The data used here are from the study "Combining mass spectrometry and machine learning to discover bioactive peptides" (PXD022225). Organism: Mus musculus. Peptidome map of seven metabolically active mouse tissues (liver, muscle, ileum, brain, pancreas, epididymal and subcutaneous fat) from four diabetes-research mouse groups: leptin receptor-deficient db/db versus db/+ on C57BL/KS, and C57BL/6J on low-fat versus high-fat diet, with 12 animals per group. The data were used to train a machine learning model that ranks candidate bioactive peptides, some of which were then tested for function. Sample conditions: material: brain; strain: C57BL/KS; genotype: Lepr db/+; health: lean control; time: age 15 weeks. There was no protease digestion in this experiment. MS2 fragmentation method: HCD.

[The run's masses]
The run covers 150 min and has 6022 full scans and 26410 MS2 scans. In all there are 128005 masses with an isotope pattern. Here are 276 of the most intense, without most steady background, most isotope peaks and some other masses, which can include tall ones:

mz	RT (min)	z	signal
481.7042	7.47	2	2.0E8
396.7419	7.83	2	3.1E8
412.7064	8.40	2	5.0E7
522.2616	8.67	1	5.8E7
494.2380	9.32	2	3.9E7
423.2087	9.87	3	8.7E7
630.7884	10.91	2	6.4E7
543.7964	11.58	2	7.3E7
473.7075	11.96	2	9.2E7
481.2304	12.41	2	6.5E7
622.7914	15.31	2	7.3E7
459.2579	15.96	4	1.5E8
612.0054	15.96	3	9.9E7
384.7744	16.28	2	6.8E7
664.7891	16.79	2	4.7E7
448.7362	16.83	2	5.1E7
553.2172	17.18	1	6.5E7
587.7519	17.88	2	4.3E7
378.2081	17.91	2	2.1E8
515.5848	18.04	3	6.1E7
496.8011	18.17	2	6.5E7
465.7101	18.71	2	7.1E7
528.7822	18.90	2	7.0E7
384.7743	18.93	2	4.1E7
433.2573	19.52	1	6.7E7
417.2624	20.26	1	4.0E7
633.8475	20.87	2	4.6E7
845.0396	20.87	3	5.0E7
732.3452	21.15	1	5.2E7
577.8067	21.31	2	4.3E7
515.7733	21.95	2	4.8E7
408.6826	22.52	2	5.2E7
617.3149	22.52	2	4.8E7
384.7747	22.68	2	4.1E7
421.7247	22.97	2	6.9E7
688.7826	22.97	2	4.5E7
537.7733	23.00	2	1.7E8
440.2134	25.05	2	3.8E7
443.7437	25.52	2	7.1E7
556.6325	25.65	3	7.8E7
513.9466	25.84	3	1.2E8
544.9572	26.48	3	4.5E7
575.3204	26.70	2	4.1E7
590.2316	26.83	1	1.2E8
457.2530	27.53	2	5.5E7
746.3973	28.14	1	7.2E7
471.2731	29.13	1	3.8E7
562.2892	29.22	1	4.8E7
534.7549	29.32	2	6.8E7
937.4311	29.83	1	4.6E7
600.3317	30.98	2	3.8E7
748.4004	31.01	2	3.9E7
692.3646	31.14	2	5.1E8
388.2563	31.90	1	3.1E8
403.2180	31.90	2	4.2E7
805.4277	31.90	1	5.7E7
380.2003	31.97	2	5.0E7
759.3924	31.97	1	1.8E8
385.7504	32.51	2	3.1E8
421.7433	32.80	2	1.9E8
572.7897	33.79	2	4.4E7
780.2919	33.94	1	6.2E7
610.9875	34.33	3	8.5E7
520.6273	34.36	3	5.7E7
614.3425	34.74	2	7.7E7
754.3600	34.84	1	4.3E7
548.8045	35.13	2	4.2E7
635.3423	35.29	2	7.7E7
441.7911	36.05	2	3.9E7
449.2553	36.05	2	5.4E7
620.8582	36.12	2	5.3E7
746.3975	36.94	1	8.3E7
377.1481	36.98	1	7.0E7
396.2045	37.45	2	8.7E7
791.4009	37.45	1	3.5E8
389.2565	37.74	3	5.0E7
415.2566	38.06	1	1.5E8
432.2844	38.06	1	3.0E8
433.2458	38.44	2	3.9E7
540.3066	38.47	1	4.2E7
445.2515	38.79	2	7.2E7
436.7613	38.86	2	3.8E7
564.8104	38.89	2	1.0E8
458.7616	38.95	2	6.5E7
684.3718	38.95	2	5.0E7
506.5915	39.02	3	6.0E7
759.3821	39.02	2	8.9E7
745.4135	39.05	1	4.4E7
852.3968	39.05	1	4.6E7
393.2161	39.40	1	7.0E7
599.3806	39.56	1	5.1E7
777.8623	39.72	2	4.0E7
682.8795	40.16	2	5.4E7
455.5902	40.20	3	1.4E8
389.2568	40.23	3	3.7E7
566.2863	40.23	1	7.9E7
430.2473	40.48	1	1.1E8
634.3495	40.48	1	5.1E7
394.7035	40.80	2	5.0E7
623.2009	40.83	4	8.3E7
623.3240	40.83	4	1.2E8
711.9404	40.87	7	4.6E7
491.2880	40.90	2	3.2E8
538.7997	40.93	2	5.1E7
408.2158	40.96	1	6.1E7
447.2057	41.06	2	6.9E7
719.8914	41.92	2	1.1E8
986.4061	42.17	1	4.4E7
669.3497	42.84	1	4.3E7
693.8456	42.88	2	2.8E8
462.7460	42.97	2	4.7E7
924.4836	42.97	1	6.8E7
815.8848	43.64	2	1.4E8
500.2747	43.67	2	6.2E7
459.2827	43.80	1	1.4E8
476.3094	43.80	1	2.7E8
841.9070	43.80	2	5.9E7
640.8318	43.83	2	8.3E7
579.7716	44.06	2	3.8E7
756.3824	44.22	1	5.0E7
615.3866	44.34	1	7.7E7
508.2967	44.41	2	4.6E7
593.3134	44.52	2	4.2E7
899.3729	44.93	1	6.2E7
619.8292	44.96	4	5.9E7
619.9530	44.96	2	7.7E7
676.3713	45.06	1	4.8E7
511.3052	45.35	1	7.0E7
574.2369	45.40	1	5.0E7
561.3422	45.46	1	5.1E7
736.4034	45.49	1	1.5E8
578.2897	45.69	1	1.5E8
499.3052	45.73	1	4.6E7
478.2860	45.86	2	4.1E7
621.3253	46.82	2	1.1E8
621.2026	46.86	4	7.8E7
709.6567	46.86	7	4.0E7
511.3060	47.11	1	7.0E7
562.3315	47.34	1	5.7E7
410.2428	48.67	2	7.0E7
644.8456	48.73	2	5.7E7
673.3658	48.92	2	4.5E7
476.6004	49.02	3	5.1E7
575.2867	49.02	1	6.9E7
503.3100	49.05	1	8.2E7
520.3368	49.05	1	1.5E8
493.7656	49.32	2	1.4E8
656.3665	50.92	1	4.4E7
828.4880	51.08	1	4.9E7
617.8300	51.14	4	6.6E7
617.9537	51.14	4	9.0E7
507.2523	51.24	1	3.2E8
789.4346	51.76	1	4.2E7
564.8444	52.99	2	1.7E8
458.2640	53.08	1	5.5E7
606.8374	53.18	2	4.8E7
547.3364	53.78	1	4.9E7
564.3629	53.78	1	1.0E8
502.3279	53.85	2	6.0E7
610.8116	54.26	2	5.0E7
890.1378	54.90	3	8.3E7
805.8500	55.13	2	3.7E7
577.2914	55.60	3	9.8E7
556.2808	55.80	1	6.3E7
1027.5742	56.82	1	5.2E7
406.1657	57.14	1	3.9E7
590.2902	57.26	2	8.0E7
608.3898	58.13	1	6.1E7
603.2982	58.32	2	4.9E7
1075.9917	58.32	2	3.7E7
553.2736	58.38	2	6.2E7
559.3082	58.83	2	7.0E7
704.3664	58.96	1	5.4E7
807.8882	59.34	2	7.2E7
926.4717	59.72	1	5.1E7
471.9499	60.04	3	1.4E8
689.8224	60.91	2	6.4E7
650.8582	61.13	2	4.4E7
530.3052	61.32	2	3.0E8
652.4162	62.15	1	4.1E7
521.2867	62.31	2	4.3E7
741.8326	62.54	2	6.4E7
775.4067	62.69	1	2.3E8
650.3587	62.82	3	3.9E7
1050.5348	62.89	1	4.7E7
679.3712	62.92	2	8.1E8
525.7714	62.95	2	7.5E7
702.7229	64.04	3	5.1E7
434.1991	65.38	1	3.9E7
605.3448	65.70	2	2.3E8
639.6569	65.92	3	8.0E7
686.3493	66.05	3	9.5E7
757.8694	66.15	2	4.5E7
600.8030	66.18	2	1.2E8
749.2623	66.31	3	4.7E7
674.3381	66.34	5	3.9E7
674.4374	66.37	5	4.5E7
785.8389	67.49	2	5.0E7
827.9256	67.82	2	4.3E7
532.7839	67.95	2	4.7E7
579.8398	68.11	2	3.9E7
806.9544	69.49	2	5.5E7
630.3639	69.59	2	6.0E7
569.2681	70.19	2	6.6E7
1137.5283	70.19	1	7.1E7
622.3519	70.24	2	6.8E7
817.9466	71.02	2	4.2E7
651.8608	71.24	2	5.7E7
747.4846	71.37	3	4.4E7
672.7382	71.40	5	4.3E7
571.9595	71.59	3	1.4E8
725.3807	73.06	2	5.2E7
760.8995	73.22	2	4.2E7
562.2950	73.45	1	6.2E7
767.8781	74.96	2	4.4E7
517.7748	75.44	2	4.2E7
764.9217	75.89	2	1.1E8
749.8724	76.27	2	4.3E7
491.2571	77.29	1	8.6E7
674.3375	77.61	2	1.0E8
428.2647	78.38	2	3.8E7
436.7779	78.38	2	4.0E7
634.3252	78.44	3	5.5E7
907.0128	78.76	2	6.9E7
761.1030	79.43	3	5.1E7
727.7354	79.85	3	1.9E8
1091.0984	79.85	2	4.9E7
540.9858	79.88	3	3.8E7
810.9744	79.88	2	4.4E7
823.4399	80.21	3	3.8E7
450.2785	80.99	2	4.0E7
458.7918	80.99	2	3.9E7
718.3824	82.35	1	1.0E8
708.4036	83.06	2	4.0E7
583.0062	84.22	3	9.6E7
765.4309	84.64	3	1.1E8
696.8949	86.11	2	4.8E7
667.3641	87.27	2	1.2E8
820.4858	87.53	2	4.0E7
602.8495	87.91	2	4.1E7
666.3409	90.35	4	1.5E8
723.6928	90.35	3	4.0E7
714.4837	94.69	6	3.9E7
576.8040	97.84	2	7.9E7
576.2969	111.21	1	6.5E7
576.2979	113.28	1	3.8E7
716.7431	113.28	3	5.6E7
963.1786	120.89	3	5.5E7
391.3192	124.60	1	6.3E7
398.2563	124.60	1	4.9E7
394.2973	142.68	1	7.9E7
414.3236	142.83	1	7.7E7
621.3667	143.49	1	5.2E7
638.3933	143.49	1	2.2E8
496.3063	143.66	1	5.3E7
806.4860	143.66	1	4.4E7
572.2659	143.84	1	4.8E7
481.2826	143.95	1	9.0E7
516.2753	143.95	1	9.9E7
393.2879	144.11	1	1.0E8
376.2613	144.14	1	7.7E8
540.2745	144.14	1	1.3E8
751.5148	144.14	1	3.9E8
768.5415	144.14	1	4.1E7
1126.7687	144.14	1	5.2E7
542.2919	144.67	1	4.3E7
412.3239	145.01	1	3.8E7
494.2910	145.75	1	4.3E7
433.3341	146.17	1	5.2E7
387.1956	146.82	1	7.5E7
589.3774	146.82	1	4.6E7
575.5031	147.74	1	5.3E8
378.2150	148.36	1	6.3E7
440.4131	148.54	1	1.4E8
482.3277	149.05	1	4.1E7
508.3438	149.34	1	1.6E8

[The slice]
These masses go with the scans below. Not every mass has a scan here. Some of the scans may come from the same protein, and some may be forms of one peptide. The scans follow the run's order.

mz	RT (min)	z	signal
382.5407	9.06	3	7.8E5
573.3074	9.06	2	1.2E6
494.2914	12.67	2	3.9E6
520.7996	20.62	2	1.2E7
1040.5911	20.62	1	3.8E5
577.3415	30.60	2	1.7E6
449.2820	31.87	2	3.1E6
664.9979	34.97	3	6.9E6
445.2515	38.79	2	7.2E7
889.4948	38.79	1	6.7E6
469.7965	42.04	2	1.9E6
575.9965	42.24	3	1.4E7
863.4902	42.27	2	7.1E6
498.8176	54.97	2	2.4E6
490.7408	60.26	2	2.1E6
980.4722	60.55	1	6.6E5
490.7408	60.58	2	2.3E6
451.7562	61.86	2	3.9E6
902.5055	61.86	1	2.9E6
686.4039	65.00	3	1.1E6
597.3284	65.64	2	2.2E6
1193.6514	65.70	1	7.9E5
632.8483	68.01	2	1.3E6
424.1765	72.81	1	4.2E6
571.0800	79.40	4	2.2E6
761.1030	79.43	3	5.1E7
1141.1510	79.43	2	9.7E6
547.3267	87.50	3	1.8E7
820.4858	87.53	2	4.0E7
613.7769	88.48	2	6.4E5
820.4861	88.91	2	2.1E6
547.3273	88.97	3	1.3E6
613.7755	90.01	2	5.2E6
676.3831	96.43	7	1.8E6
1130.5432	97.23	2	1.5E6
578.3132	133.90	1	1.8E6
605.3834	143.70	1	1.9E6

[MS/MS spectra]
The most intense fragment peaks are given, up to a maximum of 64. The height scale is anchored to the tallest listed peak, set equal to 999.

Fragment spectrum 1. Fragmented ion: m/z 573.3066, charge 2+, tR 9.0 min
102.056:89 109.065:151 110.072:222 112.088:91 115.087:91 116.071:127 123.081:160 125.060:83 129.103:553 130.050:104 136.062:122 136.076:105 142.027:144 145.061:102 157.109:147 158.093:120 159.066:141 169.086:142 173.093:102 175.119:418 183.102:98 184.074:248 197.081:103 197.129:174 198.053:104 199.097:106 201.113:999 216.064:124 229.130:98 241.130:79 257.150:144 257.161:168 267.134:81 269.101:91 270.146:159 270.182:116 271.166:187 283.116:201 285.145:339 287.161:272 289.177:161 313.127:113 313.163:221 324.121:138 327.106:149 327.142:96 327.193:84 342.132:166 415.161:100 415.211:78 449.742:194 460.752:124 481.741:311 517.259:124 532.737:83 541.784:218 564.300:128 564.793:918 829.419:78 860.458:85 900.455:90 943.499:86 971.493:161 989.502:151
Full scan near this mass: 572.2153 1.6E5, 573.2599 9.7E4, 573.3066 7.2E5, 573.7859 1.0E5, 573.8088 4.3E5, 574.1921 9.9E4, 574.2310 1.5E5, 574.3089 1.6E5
What it could be: {"RESLSGQAAAR": "firm"}
Ions assigned: 175.12 y(1), 287.16 y(6)++, 860.46 y(9), 989.50 y(10), 829.42 b(8), 415.21 b(8)++, 900.46 b(9), 971.49 b(10), 157.11 y(1)-H2O, 158.09 y(1)-NH3, 229.13 y(2)-NH3, 943.50 a(10), 564.30 parent-H2O++, 564.79 parent-NH3++, 102.06 Imm-E, 112.09 Imm-R-NH3

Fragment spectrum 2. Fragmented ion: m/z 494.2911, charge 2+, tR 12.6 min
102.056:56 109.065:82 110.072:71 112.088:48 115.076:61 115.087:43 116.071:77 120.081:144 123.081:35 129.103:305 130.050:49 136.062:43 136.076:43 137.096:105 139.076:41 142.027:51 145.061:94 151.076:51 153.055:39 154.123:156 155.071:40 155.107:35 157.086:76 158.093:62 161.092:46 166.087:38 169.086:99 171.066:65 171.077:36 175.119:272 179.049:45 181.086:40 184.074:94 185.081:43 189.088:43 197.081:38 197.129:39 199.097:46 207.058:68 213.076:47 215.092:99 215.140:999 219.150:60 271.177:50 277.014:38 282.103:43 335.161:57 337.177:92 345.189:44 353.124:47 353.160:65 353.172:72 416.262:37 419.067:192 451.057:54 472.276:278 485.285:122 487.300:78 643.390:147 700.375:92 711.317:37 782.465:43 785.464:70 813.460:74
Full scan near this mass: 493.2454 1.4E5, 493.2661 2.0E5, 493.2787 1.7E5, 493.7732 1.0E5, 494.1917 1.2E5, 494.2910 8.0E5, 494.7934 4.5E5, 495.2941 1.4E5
What it could be: {"TSRGVAGALR": "firm"}
Ions assigned: 175.12 y(1), 416.26 y(4), 487.30 y(5), 643.39 y(7), 189.09 b(2), 345.19 b(3), 700.38 b(8), 813.46 b(9), 158.09 y(1)-NH3, 271.18 y(2)-NH3, 782.47 y(8)-NH3, 171.08 b(2)-H2O, 161.09 a(2), 785.46 a(9), 485.29 parent-H2O++, 112.09 Imm-R-NH3

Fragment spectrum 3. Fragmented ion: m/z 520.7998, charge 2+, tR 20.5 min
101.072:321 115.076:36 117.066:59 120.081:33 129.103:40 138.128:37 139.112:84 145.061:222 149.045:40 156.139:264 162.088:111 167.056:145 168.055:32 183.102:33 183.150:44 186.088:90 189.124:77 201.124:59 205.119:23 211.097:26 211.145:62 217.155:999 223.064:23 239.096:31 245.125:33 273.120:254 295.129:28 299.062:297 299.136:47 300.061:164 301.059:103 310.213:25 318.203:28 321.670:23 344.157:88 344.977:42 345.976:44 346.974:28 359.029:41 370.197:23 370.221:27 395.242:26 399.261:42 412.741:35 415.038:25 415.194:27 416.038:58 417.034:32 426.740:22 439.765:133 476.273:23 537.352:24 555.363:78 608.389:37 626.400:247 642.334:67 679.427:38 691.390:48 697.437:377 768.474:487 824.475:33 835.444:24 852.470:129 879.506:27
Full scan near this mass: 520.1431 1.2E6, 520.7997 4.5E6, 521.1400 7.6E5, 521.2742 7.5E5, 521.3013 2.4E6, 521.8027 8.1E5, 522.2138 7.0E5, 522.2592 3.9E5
What it could be: {"SGQAAARPLVA": "firm"}
Ions assigned: 189.12 y(2), 399.26 y(4), 555.36 y(5), 626.40 y(6), 697.44 y(7), 768.47 y(8), 145.06 b(2), 273.12 b(3), 344.16 b(4), 415.19 b(5), 642.33 b(7), 321.67 b(7)++, 370.20 b(8)++, 852.47 b(9), 426.74 b(9)++, 476.27 b(10)++, 879.51 y(9)-NH3, 835.44 b(9)-NH3, 117.07 a(2), 245.13 a(3), 824.48 a(9), 310.21 int PLV, 370.22 int AAAR, 101.07 Imm-Q

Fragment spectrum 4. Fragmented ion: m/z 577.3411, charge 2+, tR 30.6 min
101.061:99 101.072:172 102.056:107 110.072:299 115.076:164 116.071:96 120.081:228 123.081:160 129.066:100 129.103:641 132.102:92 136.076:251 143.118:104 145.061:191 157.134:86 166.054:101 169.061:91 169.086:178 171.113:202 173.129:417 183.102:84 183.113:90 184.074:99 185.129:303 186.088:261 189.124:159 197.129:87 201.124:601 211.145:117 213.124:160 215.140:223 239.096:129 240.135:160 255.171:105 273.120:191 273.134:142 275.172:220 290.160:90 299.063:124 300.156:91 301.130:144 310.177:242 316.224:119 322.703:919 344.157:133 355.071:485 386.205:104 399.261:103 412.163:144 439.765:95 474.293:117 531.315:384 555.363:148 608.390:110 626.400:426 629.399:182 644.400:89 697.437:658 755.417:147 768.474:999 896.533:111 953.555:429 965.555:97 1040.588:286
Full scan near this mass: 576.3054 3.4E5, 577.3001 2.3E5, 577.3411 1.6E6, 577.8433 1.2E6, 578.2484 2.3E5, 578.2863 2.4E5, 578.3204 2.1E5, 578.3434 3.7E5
Compared with scan 3, this peptide measures about 113.08 Da heavier. The peaks in common include scan 3's y(2), y(4), y(5), y(6), y(7) and y(8). Moved by the same mass: that scan's b(3) to 386.21 (b(4) here), b(7) to 755.42 (b(8) here), b(9) to 965.56 (b(10) here).
What it could be: {"LSGQAAARPLVA": "firm"}
Ions assigned: 189.12 y(2), 399.26 y(4), 555.36 y(5), 626.40 y(6), 697.44 y(7), 768.47 y(8), 896.53 y(9), 953.56 y(10), 1040.59 y(11), 201.12 b(2), 386.21 b(4), 755.42 b(8), 965.56 b(10), 171.11 y(2)-H2O, 183.11 b(2)-H2O, 240.14 b(3)-H2O, 173.13 a(2), 273.12 int SGQ, 344.16 int SGQA, 101.07 Imm-Q

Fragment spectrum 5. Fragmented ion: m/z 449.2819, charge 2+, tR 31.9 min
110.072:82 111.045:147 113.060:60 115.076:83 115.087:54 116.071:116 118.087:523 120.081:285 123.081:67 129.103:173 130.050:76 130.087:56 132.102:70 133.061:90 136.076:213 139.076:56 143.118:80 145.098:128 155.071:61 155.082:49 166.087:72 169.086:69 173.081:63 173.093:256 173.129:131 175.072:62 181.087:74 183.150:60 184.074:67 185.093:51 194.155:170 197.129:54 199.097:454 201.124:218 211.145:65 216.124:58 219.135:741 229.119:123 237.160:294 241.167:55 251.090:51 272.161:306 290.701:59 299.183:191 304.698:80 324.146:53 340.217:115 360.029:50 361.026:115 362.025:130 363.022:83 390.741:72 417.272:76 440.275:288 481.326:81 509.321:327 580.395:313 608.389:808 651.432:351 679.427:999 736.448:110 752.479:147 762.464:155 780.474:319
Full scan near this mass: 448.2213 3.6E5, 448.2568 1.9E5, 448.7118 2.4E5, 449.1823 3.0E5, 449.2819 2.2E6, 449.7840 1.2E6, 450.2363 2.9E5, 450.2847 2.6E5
What it could be: {"AARPLVATV": "good"}
Ions assigned: 118.09 y(1), 219.14 y(2), 299.18 b(3), 509.32 b(5), 608.39 b(6), 304.70 b(6)++, 679.43 b(7), 340.22 b(7)++, 780.47 b(8), 390.74 b(8)++, 201.12 y(2)-H2O, 272.16 y(3)-H2O, 762.46 b(8)-H2O, 115.09 a(2), 481.33 a(5), 580.40 a(6), 651.43 a(7), 752.48 a(8), 440.28 parent-H2O++, 145.10 int AT-CO, 155.08 int AT-H2O, 173.09 int AT, 183.15 int PL-CO, 211.15 int PL

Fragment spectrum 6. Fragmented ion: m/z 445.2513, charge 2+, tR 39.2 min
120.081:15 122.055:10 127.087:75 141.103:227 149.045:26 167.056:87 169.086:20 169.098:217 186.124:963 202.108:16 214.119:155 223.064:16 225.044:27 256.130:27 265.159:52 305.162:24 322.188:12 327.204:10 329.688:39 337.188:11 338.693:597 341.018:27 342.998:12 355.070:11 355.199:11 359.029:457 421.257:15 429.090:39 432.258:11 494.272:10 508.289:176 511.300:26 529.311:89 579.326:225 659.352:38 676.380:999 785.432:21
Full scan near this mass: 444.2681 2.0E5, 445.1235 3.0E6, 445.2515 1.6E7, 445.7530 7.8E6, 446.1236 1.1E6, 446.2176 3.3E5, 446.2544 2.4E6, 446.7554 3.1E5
What it could be: {"NVPASVRF": "firm"}
Ions assigned: 322.19 y(2), 421.26 y(3), 508.29 y(4), 579.33 y(5), 676.38 y(6), 338.69 y(6)++, 214.12 b(2), 305.16 y(2)-NH3, 659.35 y(6)-NH3, 329.69 y(6)-H2O++, 186.12 a(2), 141.10 int PA-CO, 169.10 int PA, 256.13 int PAS, 355.20 int VPAS, 511.30 int PASVR, 120.08 Imm-F

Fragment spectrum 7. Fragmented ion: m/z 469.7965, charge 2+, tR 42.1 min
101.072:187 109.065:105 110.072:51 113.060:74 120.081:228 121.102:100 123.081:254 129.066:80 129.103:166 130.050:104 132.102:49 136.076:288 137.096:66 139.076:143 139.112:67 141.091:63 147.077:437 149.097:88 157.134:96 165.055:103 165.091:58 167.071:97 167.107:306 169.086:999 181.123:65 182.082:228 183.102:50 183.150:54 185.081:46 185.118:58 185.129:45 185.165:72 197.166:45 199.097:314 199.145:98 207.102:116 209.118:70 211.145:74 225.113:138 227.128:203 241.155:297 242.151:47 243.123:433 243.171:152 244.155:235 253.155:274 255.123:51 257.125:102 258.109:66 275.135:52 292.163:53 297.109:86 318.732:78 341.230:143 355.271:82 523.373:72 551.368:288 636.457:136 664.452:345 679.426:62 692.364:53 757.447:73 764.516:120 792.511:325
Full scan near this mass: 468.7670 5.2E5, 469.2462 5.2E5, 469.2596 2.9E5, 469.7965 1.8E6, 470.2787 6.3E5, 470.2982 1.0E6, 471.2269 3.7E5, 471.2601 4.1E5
What it could be: {"ALRPLLQGA": "good"}
Ions assigned: 147.08 y(2), 275.14 y(3), 185.13 b(2), 341.23 b(3), 551.37 b(5), 664.45 b(6), 792.51 b(7), 129.07 y(2)-H2O, 257.13 y(3)-H2O, 258.11 y(3)-NH3, 157.13 a(2), 523.37 a(5), 636.46 a(6), 764.52 a(7), 101.07 Imm-Q

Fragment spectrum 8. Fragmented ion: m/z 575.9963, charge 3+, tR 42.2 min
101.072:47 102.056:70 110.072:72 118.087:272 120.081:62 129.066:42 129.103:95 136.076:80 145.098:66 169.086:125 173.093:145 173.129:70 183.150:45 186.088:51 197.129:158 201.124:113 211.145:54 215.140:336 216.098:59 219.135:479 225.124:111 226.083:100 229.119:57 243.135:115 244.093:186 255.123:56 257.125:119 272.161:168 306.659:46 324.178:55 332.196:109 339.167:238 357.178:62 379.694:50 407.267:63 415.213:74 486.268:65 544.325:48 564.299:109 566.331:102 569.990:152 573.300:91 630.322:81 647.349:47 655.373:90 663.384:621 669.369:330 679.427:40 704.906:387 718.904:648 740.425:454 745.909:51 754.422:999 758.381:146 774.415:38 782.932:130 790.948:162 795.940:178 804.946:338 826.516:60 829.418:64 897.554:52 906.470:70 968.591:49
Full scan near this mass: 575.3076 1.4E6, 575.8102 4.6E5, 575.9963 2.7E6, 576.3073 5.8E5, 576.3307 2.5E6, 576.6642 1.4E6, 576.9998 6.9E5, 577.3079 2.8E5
Compared with scan 5, this peptide measures about 828.42 Da heavier. Shared peaks include scan 5's y(1) and y(2). Moved by the same mass, divided by the ion's charge: scan 5's b(6)++ to 718.90 (b(14)++ here), b(7)++ to 754.42 (b(15)++ here), b(8)++ to 804.95 (b(16)++ here).
What it could be: {"RESLSGQAAARPLVATV": "firm"}
Ions assigned: 118.09 y(1), 219.14 y(2), 826.52 y(8), 897.55 y(9), 968.59 y(10), 486.27 b(4), 573.30 b(5), 630.32 b(6), 758.38 b(7), 379.69 b(7)++, 829.42 b(8), 415.21 b(8)++, 564.30 b(11)++, 669.37 b(13)++, 718.90 b(14)++, 754.42 b(15)++, 804.95 b(16)++, 201.12 y(2)-H2O, 272.16 y(3)-H2O, 306.66 b(6)-H2O++, 745.91 b(15)-NH3++, 795.94 b(16)-H2O++, 569.99 parent-H2O+++, 145.10 int AT-CO, 173.09 int AT, 183.15 int PL-CO, 186.09 int GQ, 211.15 int PL, 257.13 int GQA, 101.07 Imm-Q, 102.06 Imm-E

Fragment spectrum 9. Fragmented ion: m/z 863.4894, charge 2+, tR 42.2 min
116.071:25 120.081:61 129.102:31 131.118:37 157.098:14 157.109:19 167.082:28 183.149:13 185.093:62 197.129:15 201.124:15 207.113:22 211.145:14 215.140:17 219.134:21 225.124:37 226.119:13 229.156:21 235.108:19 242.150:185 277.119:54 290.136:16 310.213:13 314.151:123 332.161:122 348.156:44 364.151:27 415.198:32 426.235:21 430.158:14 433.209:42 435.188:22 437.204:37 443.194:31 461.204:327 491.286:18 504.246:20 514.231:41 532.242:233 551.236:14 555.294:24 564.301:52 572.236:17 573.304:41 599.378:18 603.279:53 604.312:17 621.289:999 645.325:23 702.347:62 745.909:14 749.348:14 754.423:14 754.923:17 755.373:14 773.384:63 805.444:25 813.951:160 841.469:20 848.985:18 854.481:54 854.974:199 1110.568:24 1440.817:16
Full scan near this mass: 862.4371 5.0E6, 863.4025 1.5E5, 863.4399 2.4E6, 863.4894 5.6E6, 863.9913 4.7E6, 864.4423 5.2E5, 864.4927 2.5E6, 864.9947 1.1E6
The same neutral mass as scan 8, in a different charge state and at about the same time. The peaks in common include that scan's b(5), b(11)++, b(15)++ and y(2).
What it could be: {"RESLSGQAAARPLVATV": "good"}
Ions assigned: 219.13 y(2), 599.38 y(6), 1440.82 y(15), 573.30 b(5), 564.30 b(11)++, 754.42 b(15)++, 201.12 y(2)-H2O, 555.29 b(5)-H2O, 1110.57 b(11)-NH3, 604.31 b(12)-NH3++, 745.91 b(15)-NH3++, 854.48 parent-H2O++, 854.97 parent-NH3++, 754.92 b(15)++ M+1

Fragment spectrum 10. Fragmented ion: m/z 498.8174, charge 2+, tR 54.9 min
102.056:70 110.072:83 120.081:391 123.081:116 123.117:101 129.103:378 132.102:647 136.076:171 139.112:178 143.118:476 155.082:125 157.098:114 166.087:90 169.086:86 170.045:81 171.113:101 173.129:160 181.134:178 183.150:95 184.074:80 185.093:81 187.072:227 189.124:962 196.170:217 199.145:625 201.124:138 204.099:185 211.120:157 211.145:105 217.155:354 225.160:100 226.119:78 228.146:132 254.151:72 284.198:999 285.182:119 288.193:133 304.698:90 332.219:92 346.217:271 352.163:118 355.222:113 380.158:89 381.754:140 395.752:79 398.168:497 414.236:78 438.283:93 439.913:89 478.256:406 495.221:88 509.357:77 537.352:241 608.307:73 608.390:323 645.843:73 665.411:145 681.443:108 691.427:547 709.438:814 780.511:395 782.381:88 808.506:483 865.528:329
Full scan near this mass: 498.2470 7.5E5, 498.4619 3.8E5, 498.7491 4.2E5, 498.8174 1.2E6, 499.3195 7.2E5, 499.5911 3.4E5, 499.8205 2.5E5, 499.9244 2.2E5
What it could be: {"ARPLVATVGL": "firm"}
Ions assigned: 132.10 y(1), 189.12 y(2), 288.19 y(3), 228.15 b(2), 438.28 b(4), 537.35 b(5), 608.39 b(6), 304.70 b(6)++, 709.44 b(7), 355.22 b(7)++, 808.51 b(8), 865.53 b(9), 171.11 y(2)-H2O, 211.12 b(2)-NH3, 691.43 b(7)-H2O, 346.22 b(7)-H2O++, 395.75 b(8)-H2O++, 509.36 a(5), 681.44 a(7), 780.51 a(8), 284.20 int LVA

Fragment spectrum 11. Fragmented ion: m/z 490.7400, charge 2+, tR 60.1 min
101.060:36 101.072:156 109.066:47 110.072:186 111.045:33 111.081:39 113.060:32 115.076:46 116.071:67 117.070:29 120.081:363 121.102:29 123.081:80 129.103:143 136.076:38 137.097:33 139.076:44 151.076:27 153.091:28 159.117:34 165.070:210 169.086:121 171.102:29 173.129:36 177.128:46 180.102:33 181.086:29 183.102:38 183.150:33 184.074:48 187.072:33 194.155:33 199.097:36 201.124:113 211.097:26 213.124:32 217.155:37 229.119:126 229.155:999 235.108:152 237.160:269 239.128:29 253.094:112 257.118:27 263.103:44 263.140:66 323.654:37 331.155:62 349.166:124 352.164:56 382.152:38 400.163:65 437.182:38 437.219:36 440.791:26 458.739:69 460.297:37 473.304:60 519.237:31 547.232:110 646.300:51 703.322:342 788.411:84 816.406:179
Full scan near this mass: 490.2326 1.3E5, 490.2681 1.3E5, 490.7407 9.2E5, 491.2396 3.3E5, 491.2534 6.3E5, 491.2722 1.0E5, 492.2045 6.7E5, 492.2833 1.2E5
What it could be: {"HDFFVGLM[+15.9949]-[-0.9840]": "firm"}
Ions assigned: 165.07 y(1), 253.09 b(2), 400.16 b(3), 547.23 b(4), 646.30 b(5), 323.65 b(5)++, 703.32 b(6), 352.16 b(6)++, 816.41 b(7), 101.07 y(1)-CH4SO, 382.15 b(3)-H2O, 519.24 a(4), 788.41 a(7), 458.74 parent-CH4SO++, 110.07 Imm-H, 120.08 Imm-F

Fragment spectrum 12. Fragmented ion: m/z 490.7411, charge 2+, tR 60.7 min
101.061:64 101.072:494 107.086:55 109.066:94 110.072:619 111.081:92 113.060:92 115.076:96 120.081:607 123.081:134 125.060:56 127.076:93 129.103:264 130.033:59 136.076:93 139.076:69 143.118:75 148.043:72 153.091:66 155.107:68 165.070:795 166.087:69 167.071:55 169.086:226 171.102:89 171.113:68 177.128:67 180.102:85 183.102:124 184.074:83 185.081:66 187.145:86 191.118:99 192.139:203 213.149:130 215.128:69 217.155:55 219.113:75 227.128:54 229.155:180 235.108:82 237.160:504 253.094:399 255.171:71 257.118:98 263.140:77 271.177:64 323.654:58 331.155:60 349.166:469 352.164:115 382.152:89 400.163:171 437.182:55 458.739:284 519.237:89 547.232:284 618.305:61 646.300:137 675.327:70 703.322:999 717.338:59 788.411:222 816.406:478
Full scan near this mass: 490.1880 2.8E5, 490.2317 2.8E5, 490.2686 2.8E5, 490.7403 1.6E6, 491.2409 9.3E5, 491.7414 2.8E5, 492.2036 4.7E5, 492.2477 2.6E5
The same precursor as scan 11. The peaks in common include that scan's b(3), b(4), b(5), b(5)++, b(6), b(6)++, b(7) and y(1).
What it could be: {"HDFFVGLM[+15.9949]-[-0.9840]": "firm"}
Ions assigned: 165.07 y(1), 253.09 b(2), 400.16 b(3), 547.23 b(4), 646.30 b(5), 323.65 b(5)++, 703.32 b(6), 352.16 b(6)++, 816.41 b(7), 101.07 y(1)-CH4SO, 271.18 y(3)-CH4SO, 382.15 b(3)-H2O, 519.24 a(4), 618.31 a(5), 675.33 a(6), 788.41 a(7), 458.74 parent-CH4SO++, 143.12 int GL-CO, 171.11 int GL, 110.07 Imm-H, 120.08 Imm-F

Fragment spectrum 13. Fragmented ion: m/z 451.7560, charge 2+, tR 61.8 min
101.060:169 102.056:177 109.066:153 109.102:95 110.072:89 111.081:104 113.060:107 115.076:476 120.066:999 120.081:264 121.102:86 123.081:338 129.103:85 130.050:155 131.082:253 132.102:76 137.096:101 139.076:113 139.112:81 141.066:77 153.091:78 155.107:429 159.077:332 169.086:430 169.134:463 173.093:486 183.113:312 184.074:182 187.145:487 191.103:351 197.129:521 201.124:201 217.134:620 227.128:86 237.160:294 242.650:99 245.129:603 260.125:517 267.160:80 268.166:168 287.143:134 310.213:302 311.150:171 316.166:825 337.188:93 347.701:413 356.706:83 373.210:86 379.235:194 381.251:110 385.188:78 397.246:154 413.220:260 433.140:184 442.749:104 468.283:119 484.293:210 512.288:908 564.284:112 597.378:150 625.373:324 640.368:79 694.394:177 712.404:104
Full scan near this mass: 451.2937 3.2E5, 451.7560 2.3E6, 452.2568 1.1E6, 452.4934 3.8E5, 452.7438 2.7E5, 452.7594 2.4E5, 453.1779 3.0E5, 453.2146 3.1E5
What it could be: {"PFAPVLSAT": "firm"}
Ions assigned: 120.07 y(1), 191.10 y(2), 245.13 b(2), 316.17 b(3), 413.22 b(4), 512.29 b(5), 625.37 b(6), 712.40 b(7), 102.06 y(1)-H2O, 173.09 y(2)-H2O, 260.13 y(3)-H2O, 373.21 y(4)-H2O, 640.37 y(7)-H2O, 694.39 b(7)-H2O, 217.13 a(2), 484.29 a(5), 597.38 a(6), 442.75 parent-H2O++, 131.08 int SA-CO, 141.07 int SA-H2O, 159.08 int SA, 169.13 int PV-CO, 183.11 int LS-H2O, 197.13 int PV, 201.12 int LS, 268.17 int APV, 310.21 int PVL, 381.25 int APVL, 397.25 int PVLS, 468.28 int PVLSA, 120.08 Imm-F

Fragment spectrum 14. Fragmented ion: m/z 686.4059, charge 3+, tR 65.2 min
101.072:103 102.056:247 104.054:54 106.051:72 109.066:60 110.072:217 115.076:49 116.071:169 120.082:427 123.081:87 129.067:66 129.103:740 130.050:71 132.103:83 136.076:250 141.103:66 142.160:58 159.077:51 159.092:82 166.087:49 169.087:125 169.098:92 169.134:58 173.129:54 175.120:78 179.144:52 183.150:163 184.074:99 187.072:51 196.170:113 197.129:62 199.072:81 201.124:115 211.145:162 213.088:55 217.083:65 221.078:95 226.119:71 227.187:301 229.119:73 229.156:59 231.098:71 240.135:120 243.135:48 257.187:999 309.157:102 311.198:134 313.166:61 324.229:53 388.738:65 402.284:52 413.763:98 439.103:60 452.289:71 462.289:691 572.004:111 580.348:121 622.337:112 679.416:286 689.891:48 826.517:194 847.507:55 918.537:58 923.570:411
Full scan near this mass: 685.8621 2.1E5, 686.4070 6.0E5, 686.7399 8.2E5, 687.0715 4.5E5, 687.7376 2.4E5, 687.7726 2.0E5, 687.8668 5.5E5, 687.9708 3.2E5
What it could be: {"PLLQGAVPAASEPPVLDVKR": "good"}
Ions assigned: 175.12 y(1), 402.28 y(3), 826.52 y(7), 413.76 y(7)++, 923.57 y(8), 462.29 y(8)++, 689.89 y(13)++, 211.15 b(2), 324.23 b(3), 452.29 b(4), 580.35 b(6), 679.42 b(7), 847.51 b(9), 918.54 b(10), 183.15 a(2), 240.14 int PAA, 101.07 Imm-Q, 102.06 Imm-E

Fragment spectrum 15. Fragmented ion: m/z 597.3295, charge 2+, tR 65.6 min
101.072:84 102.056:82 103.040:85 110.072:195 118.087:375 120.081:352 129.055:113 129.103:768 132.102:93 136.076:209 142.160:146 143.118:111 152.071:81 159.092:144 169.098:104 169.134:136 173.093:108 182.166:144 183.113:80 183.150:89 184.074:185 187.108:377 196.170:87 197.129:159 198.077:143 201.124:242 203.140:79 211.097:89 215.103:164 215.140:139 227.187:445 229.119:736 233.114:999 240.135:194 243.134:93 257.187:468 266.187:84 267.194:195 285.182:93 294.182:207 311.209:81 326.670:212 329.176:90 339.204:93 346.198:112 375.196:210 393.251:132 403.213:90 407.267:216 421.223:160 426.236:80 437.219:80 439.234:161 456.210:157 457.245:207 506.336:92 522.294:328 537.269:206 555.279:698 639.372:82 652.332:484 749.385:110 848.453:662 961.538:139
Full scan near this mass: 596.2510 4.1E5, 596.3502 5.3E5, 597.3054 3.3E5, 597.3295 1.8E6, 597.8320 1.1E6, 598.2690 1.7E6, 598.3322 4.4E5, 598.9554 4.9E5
What it could be: {"VPAASEPPVLDV": "firm"}
Ions assigned: 118.09 y(1), 233.11 y(2), 346.20 y(3), 639.37 y(6), 197.13 b(2), 339.20 b(4), 426.24 b(5), 555.28 b(6), 652.33 b(7), 749.39 b(8), 848.45 b(9), 961.54 b(10), 215.10 y(2)-H2O, 537.27 b(6)-H2O, 169.13 a(2), 311.21 a(4), 240.14 int PAA, 294.18 int PPV, 407.27 int PPVL, 456.21 int PAASE, 522.29 int PPVLD, 102.06 Imm-E

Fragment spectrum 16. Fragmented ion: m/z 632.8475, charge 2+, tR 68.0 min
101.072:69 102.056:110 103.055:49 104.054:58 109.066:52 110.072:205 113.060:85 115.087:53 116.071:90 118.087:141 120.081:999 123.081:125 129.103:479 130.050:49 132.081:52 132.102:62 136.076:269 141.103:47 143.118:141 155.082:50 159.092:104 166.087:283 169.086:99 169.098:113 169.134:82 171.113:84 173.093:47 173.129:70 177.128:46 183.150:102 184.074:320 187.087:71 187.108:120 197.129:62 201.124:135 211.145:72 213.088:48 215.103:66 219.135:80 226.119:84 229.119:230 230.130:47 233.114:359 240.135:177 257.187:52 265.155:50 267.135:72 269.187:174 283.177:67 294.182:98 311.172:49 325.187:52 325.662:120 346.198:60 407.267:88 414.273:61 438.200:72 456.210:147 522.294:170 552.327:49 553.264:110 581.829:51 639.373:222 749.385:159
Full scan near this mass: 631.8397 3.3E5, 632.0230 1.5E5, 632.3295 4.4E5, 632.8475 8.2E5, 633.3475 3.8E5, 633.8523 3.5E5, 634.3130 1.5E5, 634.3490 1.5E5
Compared with scan 15, the neutral mass is about 71.04 Da heavier. Recurring here: that scan's y(1), y(2), y(3) and y(6).
What it could be: {"AVPAASEPPVLDV": "good"}
Ions assigned: 118.09 y(1), 233.11 y(2), 346.20 y(3), 639.37 y(6), 171.11 b(2), 215.10 y(2)-H2O, 143.12 a(2), 102.06 Imm-E

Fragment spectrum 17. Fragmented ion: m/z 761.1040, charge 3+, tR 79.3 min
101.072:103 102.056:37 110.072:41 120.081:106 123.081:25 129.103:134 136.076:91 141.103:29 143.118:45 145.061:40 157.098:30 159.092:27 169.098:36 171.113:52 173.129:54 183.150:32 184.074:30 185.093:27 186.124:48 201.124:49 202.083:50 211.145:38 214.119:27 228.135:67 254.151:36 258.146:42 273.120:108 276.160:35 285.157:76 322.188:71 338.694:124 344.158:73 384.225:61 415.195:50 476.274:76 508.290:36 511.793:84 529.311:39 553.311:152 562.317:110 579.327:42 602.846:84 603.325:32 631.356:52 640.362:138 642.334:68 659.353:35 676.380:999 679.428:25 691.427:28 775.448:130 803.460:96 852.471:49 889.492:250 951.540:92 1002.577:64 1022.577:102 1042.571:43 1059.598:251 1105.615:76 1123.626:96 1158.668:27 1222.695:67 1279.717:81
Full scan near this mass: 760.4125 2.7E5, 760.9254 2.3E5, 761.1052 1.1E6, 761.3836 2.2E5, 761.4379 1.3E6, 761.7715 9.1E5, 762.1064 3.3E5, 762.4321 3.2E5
Compared with scan 3, the neutral mass is about 1240.71 Da heavier. Recurring here: scan 3's b(2), b(3), b(4), b(5), b(7), b(9) and b(10)++.
What it could be: {"SGQAAARPLVATVGLNVPASVRF": "firm"}
Ions assigned: 322.19 y(2), 508.29 y(4), 579.33 y(5), 676.38 y(6), 338.69 y(6)++, 775.45 y(7), 889.49 y(8), 1002.58 y(9), 1059.60 y(10), 1158.67 y(11), 145.06 b(2), 273.12 b(3), 344.16 b(4), 415.20 b(5), 642.33 b(7), 852.47 b(9), 951.54 b(10), 476.27 b(10)++, 1022.58 b(11), 511.79 b(11)++, 1123.63 b(12), 562.32 b(12)++, 1222.70 b(13), 1279.72 b(14), 640.36 b(14)++, 803.46 b(17)++, 659.35 y(6)-NH3, 1042.57 y(10)-NH3, 1105.62 b(12)-H2O, 553.31 b(12)-H2O++, 602.85 b(13)-H2O++, 631.36 b(14)-H2O++, 129.10 int VG-CO, 141.10 int PA-CO, 143.12 int VA-CO, 157.10 int VG, 169.10 int PA, 171.11 int VA, 173.13 int TV-CO, 183.15 int PL-CO, 186.12 int NV-CO, 201.12 int TV, 211.15 int PL, 214.12 int NV, 228.14 int LN, 258.15 int TVG, 285.16 int GLN, 384.23 int VGLN, 101.07 Imm-Q, 120.08 Imm-F

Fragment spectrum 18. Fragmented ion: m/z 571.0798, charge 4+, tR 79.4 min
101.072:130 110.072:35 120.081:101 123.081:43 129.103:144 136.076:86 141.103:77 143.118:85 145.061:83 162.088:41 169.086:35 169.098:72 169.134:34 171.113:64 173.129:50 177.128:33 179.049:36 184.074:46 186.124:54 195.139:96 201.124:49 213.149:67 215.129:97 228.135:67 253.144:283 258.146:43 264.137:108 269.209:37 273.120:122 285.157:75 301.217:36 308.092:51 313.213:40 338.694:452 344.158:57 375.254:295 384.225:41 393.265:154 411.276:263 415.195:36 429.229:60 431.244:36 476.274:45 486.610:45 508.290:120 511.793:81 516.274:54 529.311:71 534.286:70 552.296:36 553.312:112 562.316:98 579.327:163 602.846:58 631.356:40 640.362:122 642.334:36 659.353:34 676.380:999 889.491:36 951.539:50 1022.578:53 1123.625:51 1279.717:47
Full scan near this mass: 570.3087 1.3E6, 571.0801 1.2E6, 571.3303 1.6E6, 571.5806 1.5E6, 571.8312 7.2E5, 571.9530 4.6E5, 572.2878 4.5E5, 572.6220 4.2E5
The same neutral mass as scan 17, at another charge and at about the same time. Recurring here: that scan's b(12)++, b(14), b(14)++, y(4), y(5), y(6), y(6)++ and y(8).
What it could be: {"SGQAAARPLVATVGLNVPASVRF": "firm"}
Ions assigned: 508.29 y(4), 579.33 y(5), 676.38 y(6), 338.69 y(6)++, 889.49 y(8), 145.06 b(2), 273.12 b(3), 344.16 b(4), 415.20 b(5), 642.33 b(7), 951.54 b(10), 476.27 b(10)++, 1022.58 b(11), 511.79 b(11)++, 1123.63 b(12), 562.32 b(12)++, 1279.72 b(14), 640.36 b(14)++, 659.35 y(6)-NH3, 553.31 b(12)-H2O++, 602.85 b(13)-H2O++, 631.36 b(14)-H2O++, 141.10 int PA-CO, 143.12 int VA-CO, 169.10 int PA, 171.11 int VA, 173.13 int TV-CO, 201.12 int TV, 228.14 int LN, 258.15 int TVG, 285.16 int GLN, 384.23 int VGLN, 101.07 Imm-Q, 120.08 Imm-F

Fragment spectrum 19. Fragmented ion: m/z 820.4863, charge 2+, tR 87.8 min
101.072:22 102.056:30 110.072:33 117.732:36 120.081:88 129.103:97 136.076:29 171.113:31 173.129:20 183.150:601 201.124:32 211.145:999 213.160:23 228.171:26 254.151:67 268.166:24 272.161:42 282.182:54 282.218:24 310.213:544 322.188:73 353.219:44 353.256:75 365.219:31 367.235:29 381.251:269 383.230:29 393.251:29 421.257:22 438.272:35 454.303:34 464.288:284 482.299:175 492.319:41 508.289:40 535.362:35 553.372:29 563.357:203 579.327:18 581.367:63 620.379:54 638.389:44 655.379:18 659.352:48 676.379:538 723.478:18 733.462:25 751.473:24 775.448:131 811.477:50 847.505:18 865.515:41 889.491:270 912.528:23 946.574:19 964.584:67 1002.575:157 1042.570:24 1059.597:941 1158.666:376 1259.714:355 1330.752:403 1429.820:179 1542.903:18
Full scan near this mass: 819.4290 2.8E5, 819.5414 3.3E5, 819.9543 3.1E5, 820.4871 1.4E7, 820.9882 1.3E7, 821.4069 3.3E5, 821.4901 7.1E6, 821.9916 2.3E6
Relative to scan 18, the neutral mass is about 641.33 Da lighter. The peaks in common include that scan's y(4), y(5), y(6) and y(8). Moved by the same mass: scan 18's b(10) to 310.21 (b(3) here), b(11) to 381.25 (b(4) here), b(12) to 482.30 (b(5) here), b(14) to 638.39 (b(7) here).
What it could be: {"PLVATVGLNVPASVRF": "firm"}
Ions assigned: 322.19 y(2), 421.26 y(3), 508.29 y(4), 579.33 y(5), 676.38 y(6), 775.45 y(7), 889.49 y(8), 1002.58 y(9), 1059.60 y(10), 1158.67 y(11), 1259.71 y(12), 1330.75 y(13), 1429.82 y(14), 1542.90 y(15), 211.15 b(2), 310.21 b(3), 381.25 b(4), 482.30 b(5), 581.37 b(6), 638.39 b(7), 751.47 b(8), 865.52 b(9), 964.58 b(10), 659.35 y(6)-NH3, 1042.57 y(10)-NH3, 464.29 b(5)-H2O, 563.36 b(6)-H2O, 620.38 b(7)-H2O, 733.46 b(8)-H2O, 847.51 b(9)-H2O, 946.57 b(10)-H2O, 183.15 a(2), 282.22 a(3), 353.26 a(4), 454.30 a(5), 553.37 a(6), 723.48 a(8), 811.48 parent-H2O++, 171.11 int VA, 173.13 int TV-CO, 201.12 int TV, 213.16 int LV, 254.15 int VAT-H2O, 268.17 int VPA, 272.16 int VAT, 120.08 Imm-F

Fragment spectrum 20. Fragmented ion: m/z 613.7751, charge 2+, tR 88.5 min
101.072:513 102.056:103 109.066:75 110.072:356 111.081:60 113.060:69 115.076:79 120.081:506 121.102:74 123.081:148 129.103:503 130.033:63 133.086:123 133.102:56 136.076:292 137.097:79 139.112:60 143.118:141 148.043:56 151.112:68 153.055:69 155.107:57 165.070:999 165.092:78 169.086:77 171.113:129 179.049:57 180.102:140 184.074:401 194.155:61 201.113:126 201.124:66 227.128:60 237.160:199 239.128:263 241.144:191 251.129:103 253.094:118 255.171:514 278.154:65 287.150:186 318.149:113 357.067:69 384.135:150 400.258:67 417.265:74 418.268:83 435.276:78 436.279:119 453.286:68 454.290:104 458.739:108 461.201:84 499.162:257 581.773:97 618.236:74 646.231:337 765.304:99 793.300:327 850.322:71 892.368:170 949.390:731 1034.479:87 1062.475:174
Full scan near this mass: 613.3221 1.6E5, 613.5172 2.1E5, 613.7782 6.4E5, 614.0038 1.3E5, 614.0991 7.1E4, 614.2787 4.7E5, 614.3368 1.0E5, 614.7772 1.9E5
Relative to scan 12, the neutral mass is about 246.07 Da heavier. Recurring here: scan 12's y(1). Shifted by that mass: scan 12's b(2) to 499.16 (b(4) here), b(3) to 646.23 (b(5) here), b(4) to 793.30 (b(6) here), b(5) to 892.37 (b(7) here), b(6) to 949.39 (b(8) here).
What it could be: {"DMHDFFVGLM[+15.9949]-[-0.9840]": "firm"}
Ions assigned: 165.07 y(1), 278.15 y(2), 384.14 b(3), 499.16 b(4), 646.23 b(5), 793.30 b(6), 892.37 b(7), 949.39 b(8), 1062.48 b(9), 101.07 y(1)-CH4SO, 618.24 a(5), 765.30 a(6), 1034.48 a(9), 581.77 parent-CH4SO++, 110.07 Imm-H, 120.08 Imm-F

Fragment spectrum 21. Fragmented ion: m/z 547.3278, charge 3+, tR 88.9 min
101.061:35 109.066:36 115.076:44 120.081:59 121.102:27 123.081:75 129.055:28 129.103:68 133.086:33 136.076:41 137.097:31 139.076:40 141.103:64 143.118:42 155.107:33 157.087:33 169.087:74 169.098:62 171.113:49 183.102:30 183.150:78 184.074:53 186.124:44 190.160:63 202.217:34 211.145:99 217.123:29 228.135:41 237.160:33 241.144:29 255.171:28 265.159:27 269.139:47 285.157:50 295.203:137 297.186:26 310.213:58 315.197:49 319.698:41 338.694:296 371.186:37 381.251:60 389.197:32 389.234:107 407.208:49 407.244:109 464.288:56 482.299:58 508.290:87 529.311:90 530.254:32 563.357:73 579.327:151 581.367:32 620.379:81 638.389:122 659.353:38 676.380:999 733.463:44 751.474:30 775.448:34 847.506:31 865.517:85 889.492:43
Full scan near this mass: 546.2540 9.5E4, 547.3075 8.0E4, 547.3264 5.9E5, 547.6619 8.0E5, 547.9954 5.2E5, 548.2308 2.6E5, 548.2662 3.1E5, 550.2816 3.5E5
The same neutral mass as scan 19, at another charge. Shared peaks include scan 19's b(7), b(8), b(9), y(4), y(5), y(6), y(7) and y(8).
What it could be: {"PLVATVGLNVPASVRF": "firm"}
Ions assigned: 508.29 y(4), 579.33 y(5), 676.38 y(6), 338.69 y(6)++, 775.45 y(7), 889.49 y(8), 211.15 b(2), 310.21 b(3), 381.25 b(4), 482.30 b(5), 581.37 b(6), 638.39 b(7), 751.47 b(8), 865.52 b(9), 659.35 y(6)-NH3, 464.29 b(5)-H2O, 563.36 b(6)-H2O, 620.38 b(7)-H2O, 733.46 b(8)-H2O, 847.51 b(9)-H2O, 183.15 a(2), 141.10 int PA-CO, 143.12 int VA-CO, 169.10 int PA, 171.11 int VA, 228.14 int LN, 285.16 int GLN, 120.08 Imm-F

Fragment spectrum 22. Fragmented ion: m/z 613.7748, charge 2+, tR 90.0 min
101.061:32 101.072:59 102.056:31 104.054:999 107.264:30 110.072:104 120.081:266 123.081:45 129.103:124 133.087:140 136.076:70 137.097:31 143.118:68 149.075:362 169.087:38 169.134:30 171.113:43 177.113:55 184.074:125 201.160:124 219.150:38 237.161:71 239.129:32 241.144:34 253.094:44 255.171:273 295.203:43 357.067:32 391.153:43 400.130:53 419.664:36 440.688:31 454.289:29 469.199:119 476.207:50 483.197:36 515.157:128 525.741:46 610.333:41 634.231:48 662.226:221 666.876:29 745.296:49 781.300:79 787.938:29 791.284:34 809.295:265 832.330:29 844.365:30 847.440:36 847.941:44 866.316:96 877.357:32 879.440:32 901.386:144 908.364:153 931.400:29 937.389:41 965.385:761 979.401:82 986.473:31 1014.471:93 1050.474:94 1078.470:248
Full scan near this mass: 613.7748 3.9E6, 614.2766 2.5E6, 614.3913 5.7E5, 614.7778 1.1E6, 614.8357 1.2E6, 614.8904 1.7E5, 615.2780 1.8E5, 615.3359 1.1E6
What it could be: {"DM[+15.9949]HDFFVGLM-[-0.9840]": "firm"}
Ions assigned: 149.08 y(1), 400.13 b(3), 515.16 b(4), 662.23 b(5), 809.30 b(6), 908.36 b(7), 965.39 b(8), 483.20 b(8)++, 1078.47 b(9), 745.30 b(6)-CH4SO, 791.28 b(6)-H2O, 844.37 b(7)-CH4SO, 901.39 b(8)-CH4SO, 1014.47 b(9)-CH4SO, 634.23 a(5), 781.30 a(6), 937.39 a(8), 1050.47 a(9), 143.12 int GL-CO, 171.11 int GL, 253.09 int HD, 104.05 Imm-M, 110.07 Imm-H, 120.08 Imm-F

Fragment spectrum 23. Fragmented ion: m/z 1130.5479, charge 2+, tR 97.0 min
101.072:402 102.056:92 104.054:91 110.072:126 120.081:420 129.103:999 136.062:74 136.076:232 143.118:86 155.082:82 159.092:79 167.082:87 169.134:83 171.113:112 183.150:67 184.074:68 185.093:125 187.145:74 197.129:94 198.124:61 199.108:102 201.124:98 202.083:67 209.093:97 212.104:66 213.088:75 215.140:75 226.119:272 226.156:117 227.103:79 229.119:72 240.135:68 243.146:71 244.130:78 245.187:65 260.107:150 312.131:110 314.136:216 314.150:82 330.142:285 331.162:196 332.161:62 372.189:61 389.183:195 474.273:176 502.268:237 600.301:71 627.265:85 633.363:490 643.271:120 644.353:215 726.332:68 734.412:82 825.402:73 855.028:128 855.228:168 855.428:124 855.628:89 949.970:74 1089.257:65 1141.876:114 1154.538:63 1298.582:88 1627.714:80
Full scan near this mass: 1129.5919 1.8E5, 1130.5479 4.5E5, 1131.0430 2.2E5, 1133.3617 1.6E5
What it could be: {"NSQPDTPTDVVEENTPSFGIL": "good"}
Ions assigned: 245.19 y(2), 633.36 y(6), 734.41 y(7), 202.08 b(2), 330.14 b(3), 643.27 b(6), 1154.54 b(11), 1627.71 b(15), 184.07 b(2)-H2O, 312.13 b(3)-H2O, 314.14 int PDT, 314.15 int PSF-H2O, 332.16 int PSF, 389.18 int PSFG, 502.27 int PSFGI, 627.27 int PDTPTD, 101.07 Imm-Q, 102.06 Imm-E, 120.08 Imm-F

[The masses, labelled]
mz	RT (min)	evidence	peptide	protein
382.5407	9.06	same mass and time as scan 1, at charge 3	RESLSGQAAAR	Uqcrfs1
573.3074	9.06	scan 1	RESLSGQAAAR	Uqcrfs1
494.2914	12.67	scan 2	TSRGVAGALR	Uqcrfs1
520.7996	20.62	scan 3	SGQAAARPLVA	Uqcrfs1
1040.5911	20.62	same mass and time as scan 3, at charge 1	SGQAAARPLVA	Uqcrfs1
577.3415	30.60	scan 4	LSGQAAARPLVA	Uqcrfs1
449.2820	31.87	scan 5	AARPLVATV	Uqcrfs1
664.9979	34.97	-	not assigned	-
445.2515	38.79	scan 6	NVPASVRF	Uqcrfs1
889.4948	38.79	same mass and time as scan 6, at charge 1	NVPASVRF	Uqcrfs1
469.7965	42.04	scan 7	ALRPLLQGA	Uqcrfs1
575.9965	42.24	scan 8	RESLSGQAAARPLVATV	Uqcrfs1
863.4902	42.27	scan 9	RESLSGQAAARPLVATV	Uqcrfs1
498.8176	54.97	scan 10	ARPLVATVGL	Uqcrfs1
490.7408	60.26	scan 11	HDFFVGLM[+15.9949]-[-0.9840]	Tac3
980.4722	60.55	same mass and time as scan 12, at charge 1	HDFFVGLM[+15.9949]-[-0.9840]	Tac3
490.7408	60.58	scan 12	HDFFVGLM[+15.9949]-[-0.9840]	Tac3
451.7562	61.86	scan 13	PFAPVLSAT	Uqcrfs1
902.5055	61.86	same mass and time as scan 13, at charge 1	PFAPVLSAT	Uqcrfs1
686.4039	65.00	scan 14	PLLQGAVPAASEPPVLDVKR	Uqcrfs1
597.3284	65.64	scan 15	VPAASEPPVLDV	Uqcrfs1
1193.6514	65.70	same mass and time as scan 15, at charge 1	VPAASEPPVLDV	Uqcrfs1
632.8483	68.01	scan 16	AVPAASEPPVLDV	Uqcrfs1
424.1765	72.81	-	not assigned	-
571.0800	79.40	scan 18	SGQAAARPLVATVGLNVPASVRF	Uqcrfs1
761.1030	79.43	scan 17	SGQAAARPLVATVGLNVPASVRF	Uqcrfs1
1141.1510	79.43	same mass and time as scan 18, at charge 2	SGQAAARPLVATVGLNVPASVRF	Uqcrfs1
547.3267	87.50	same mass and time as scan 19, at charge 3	PLVATVGLNVPASVRF	Uqcrfs1
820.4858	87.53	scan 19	PLVATVGLNVPASVRF	Uqcrfs1
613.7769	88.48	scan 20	DMHDFFVGLM[+15.9949]-[-0.9840]	Tac3
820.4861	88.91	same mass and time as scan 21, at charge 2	PLVATVGLNVPASVRF	Uqcrfs1
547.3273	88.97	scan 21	PLVATVGLNVPASVRF	Uqcrfs1
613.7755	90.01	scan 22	DM[+15.9949]HDFFVGLM-[-0.9840]	Tac3
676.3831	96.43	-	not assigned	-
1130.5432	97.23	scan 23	NSQPDTPTDVVEENTPSFGIL	Tac3
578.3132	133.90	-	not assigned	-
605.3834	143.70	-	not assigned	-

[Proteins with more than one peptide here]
- Scans 1, 2, 3, 4, 5, 6, 7, 8, 9, 10, 13, 14, 15, 16, 17, 18, 19 and 21: 15 peptides of Cytochrome b-c1 complex subunit Rieske, mitochondrial (Uqcrfs1, Q9CR68). These scans cover residues 10-47 and 52-78 of its 274 residues.
- Scans 11, 12, 20, 22 and 23: 3 peptides of Tachykinin-3 (Tac3, P55099). These scans cover residues 82-91 and 95-115 of its 116 residues.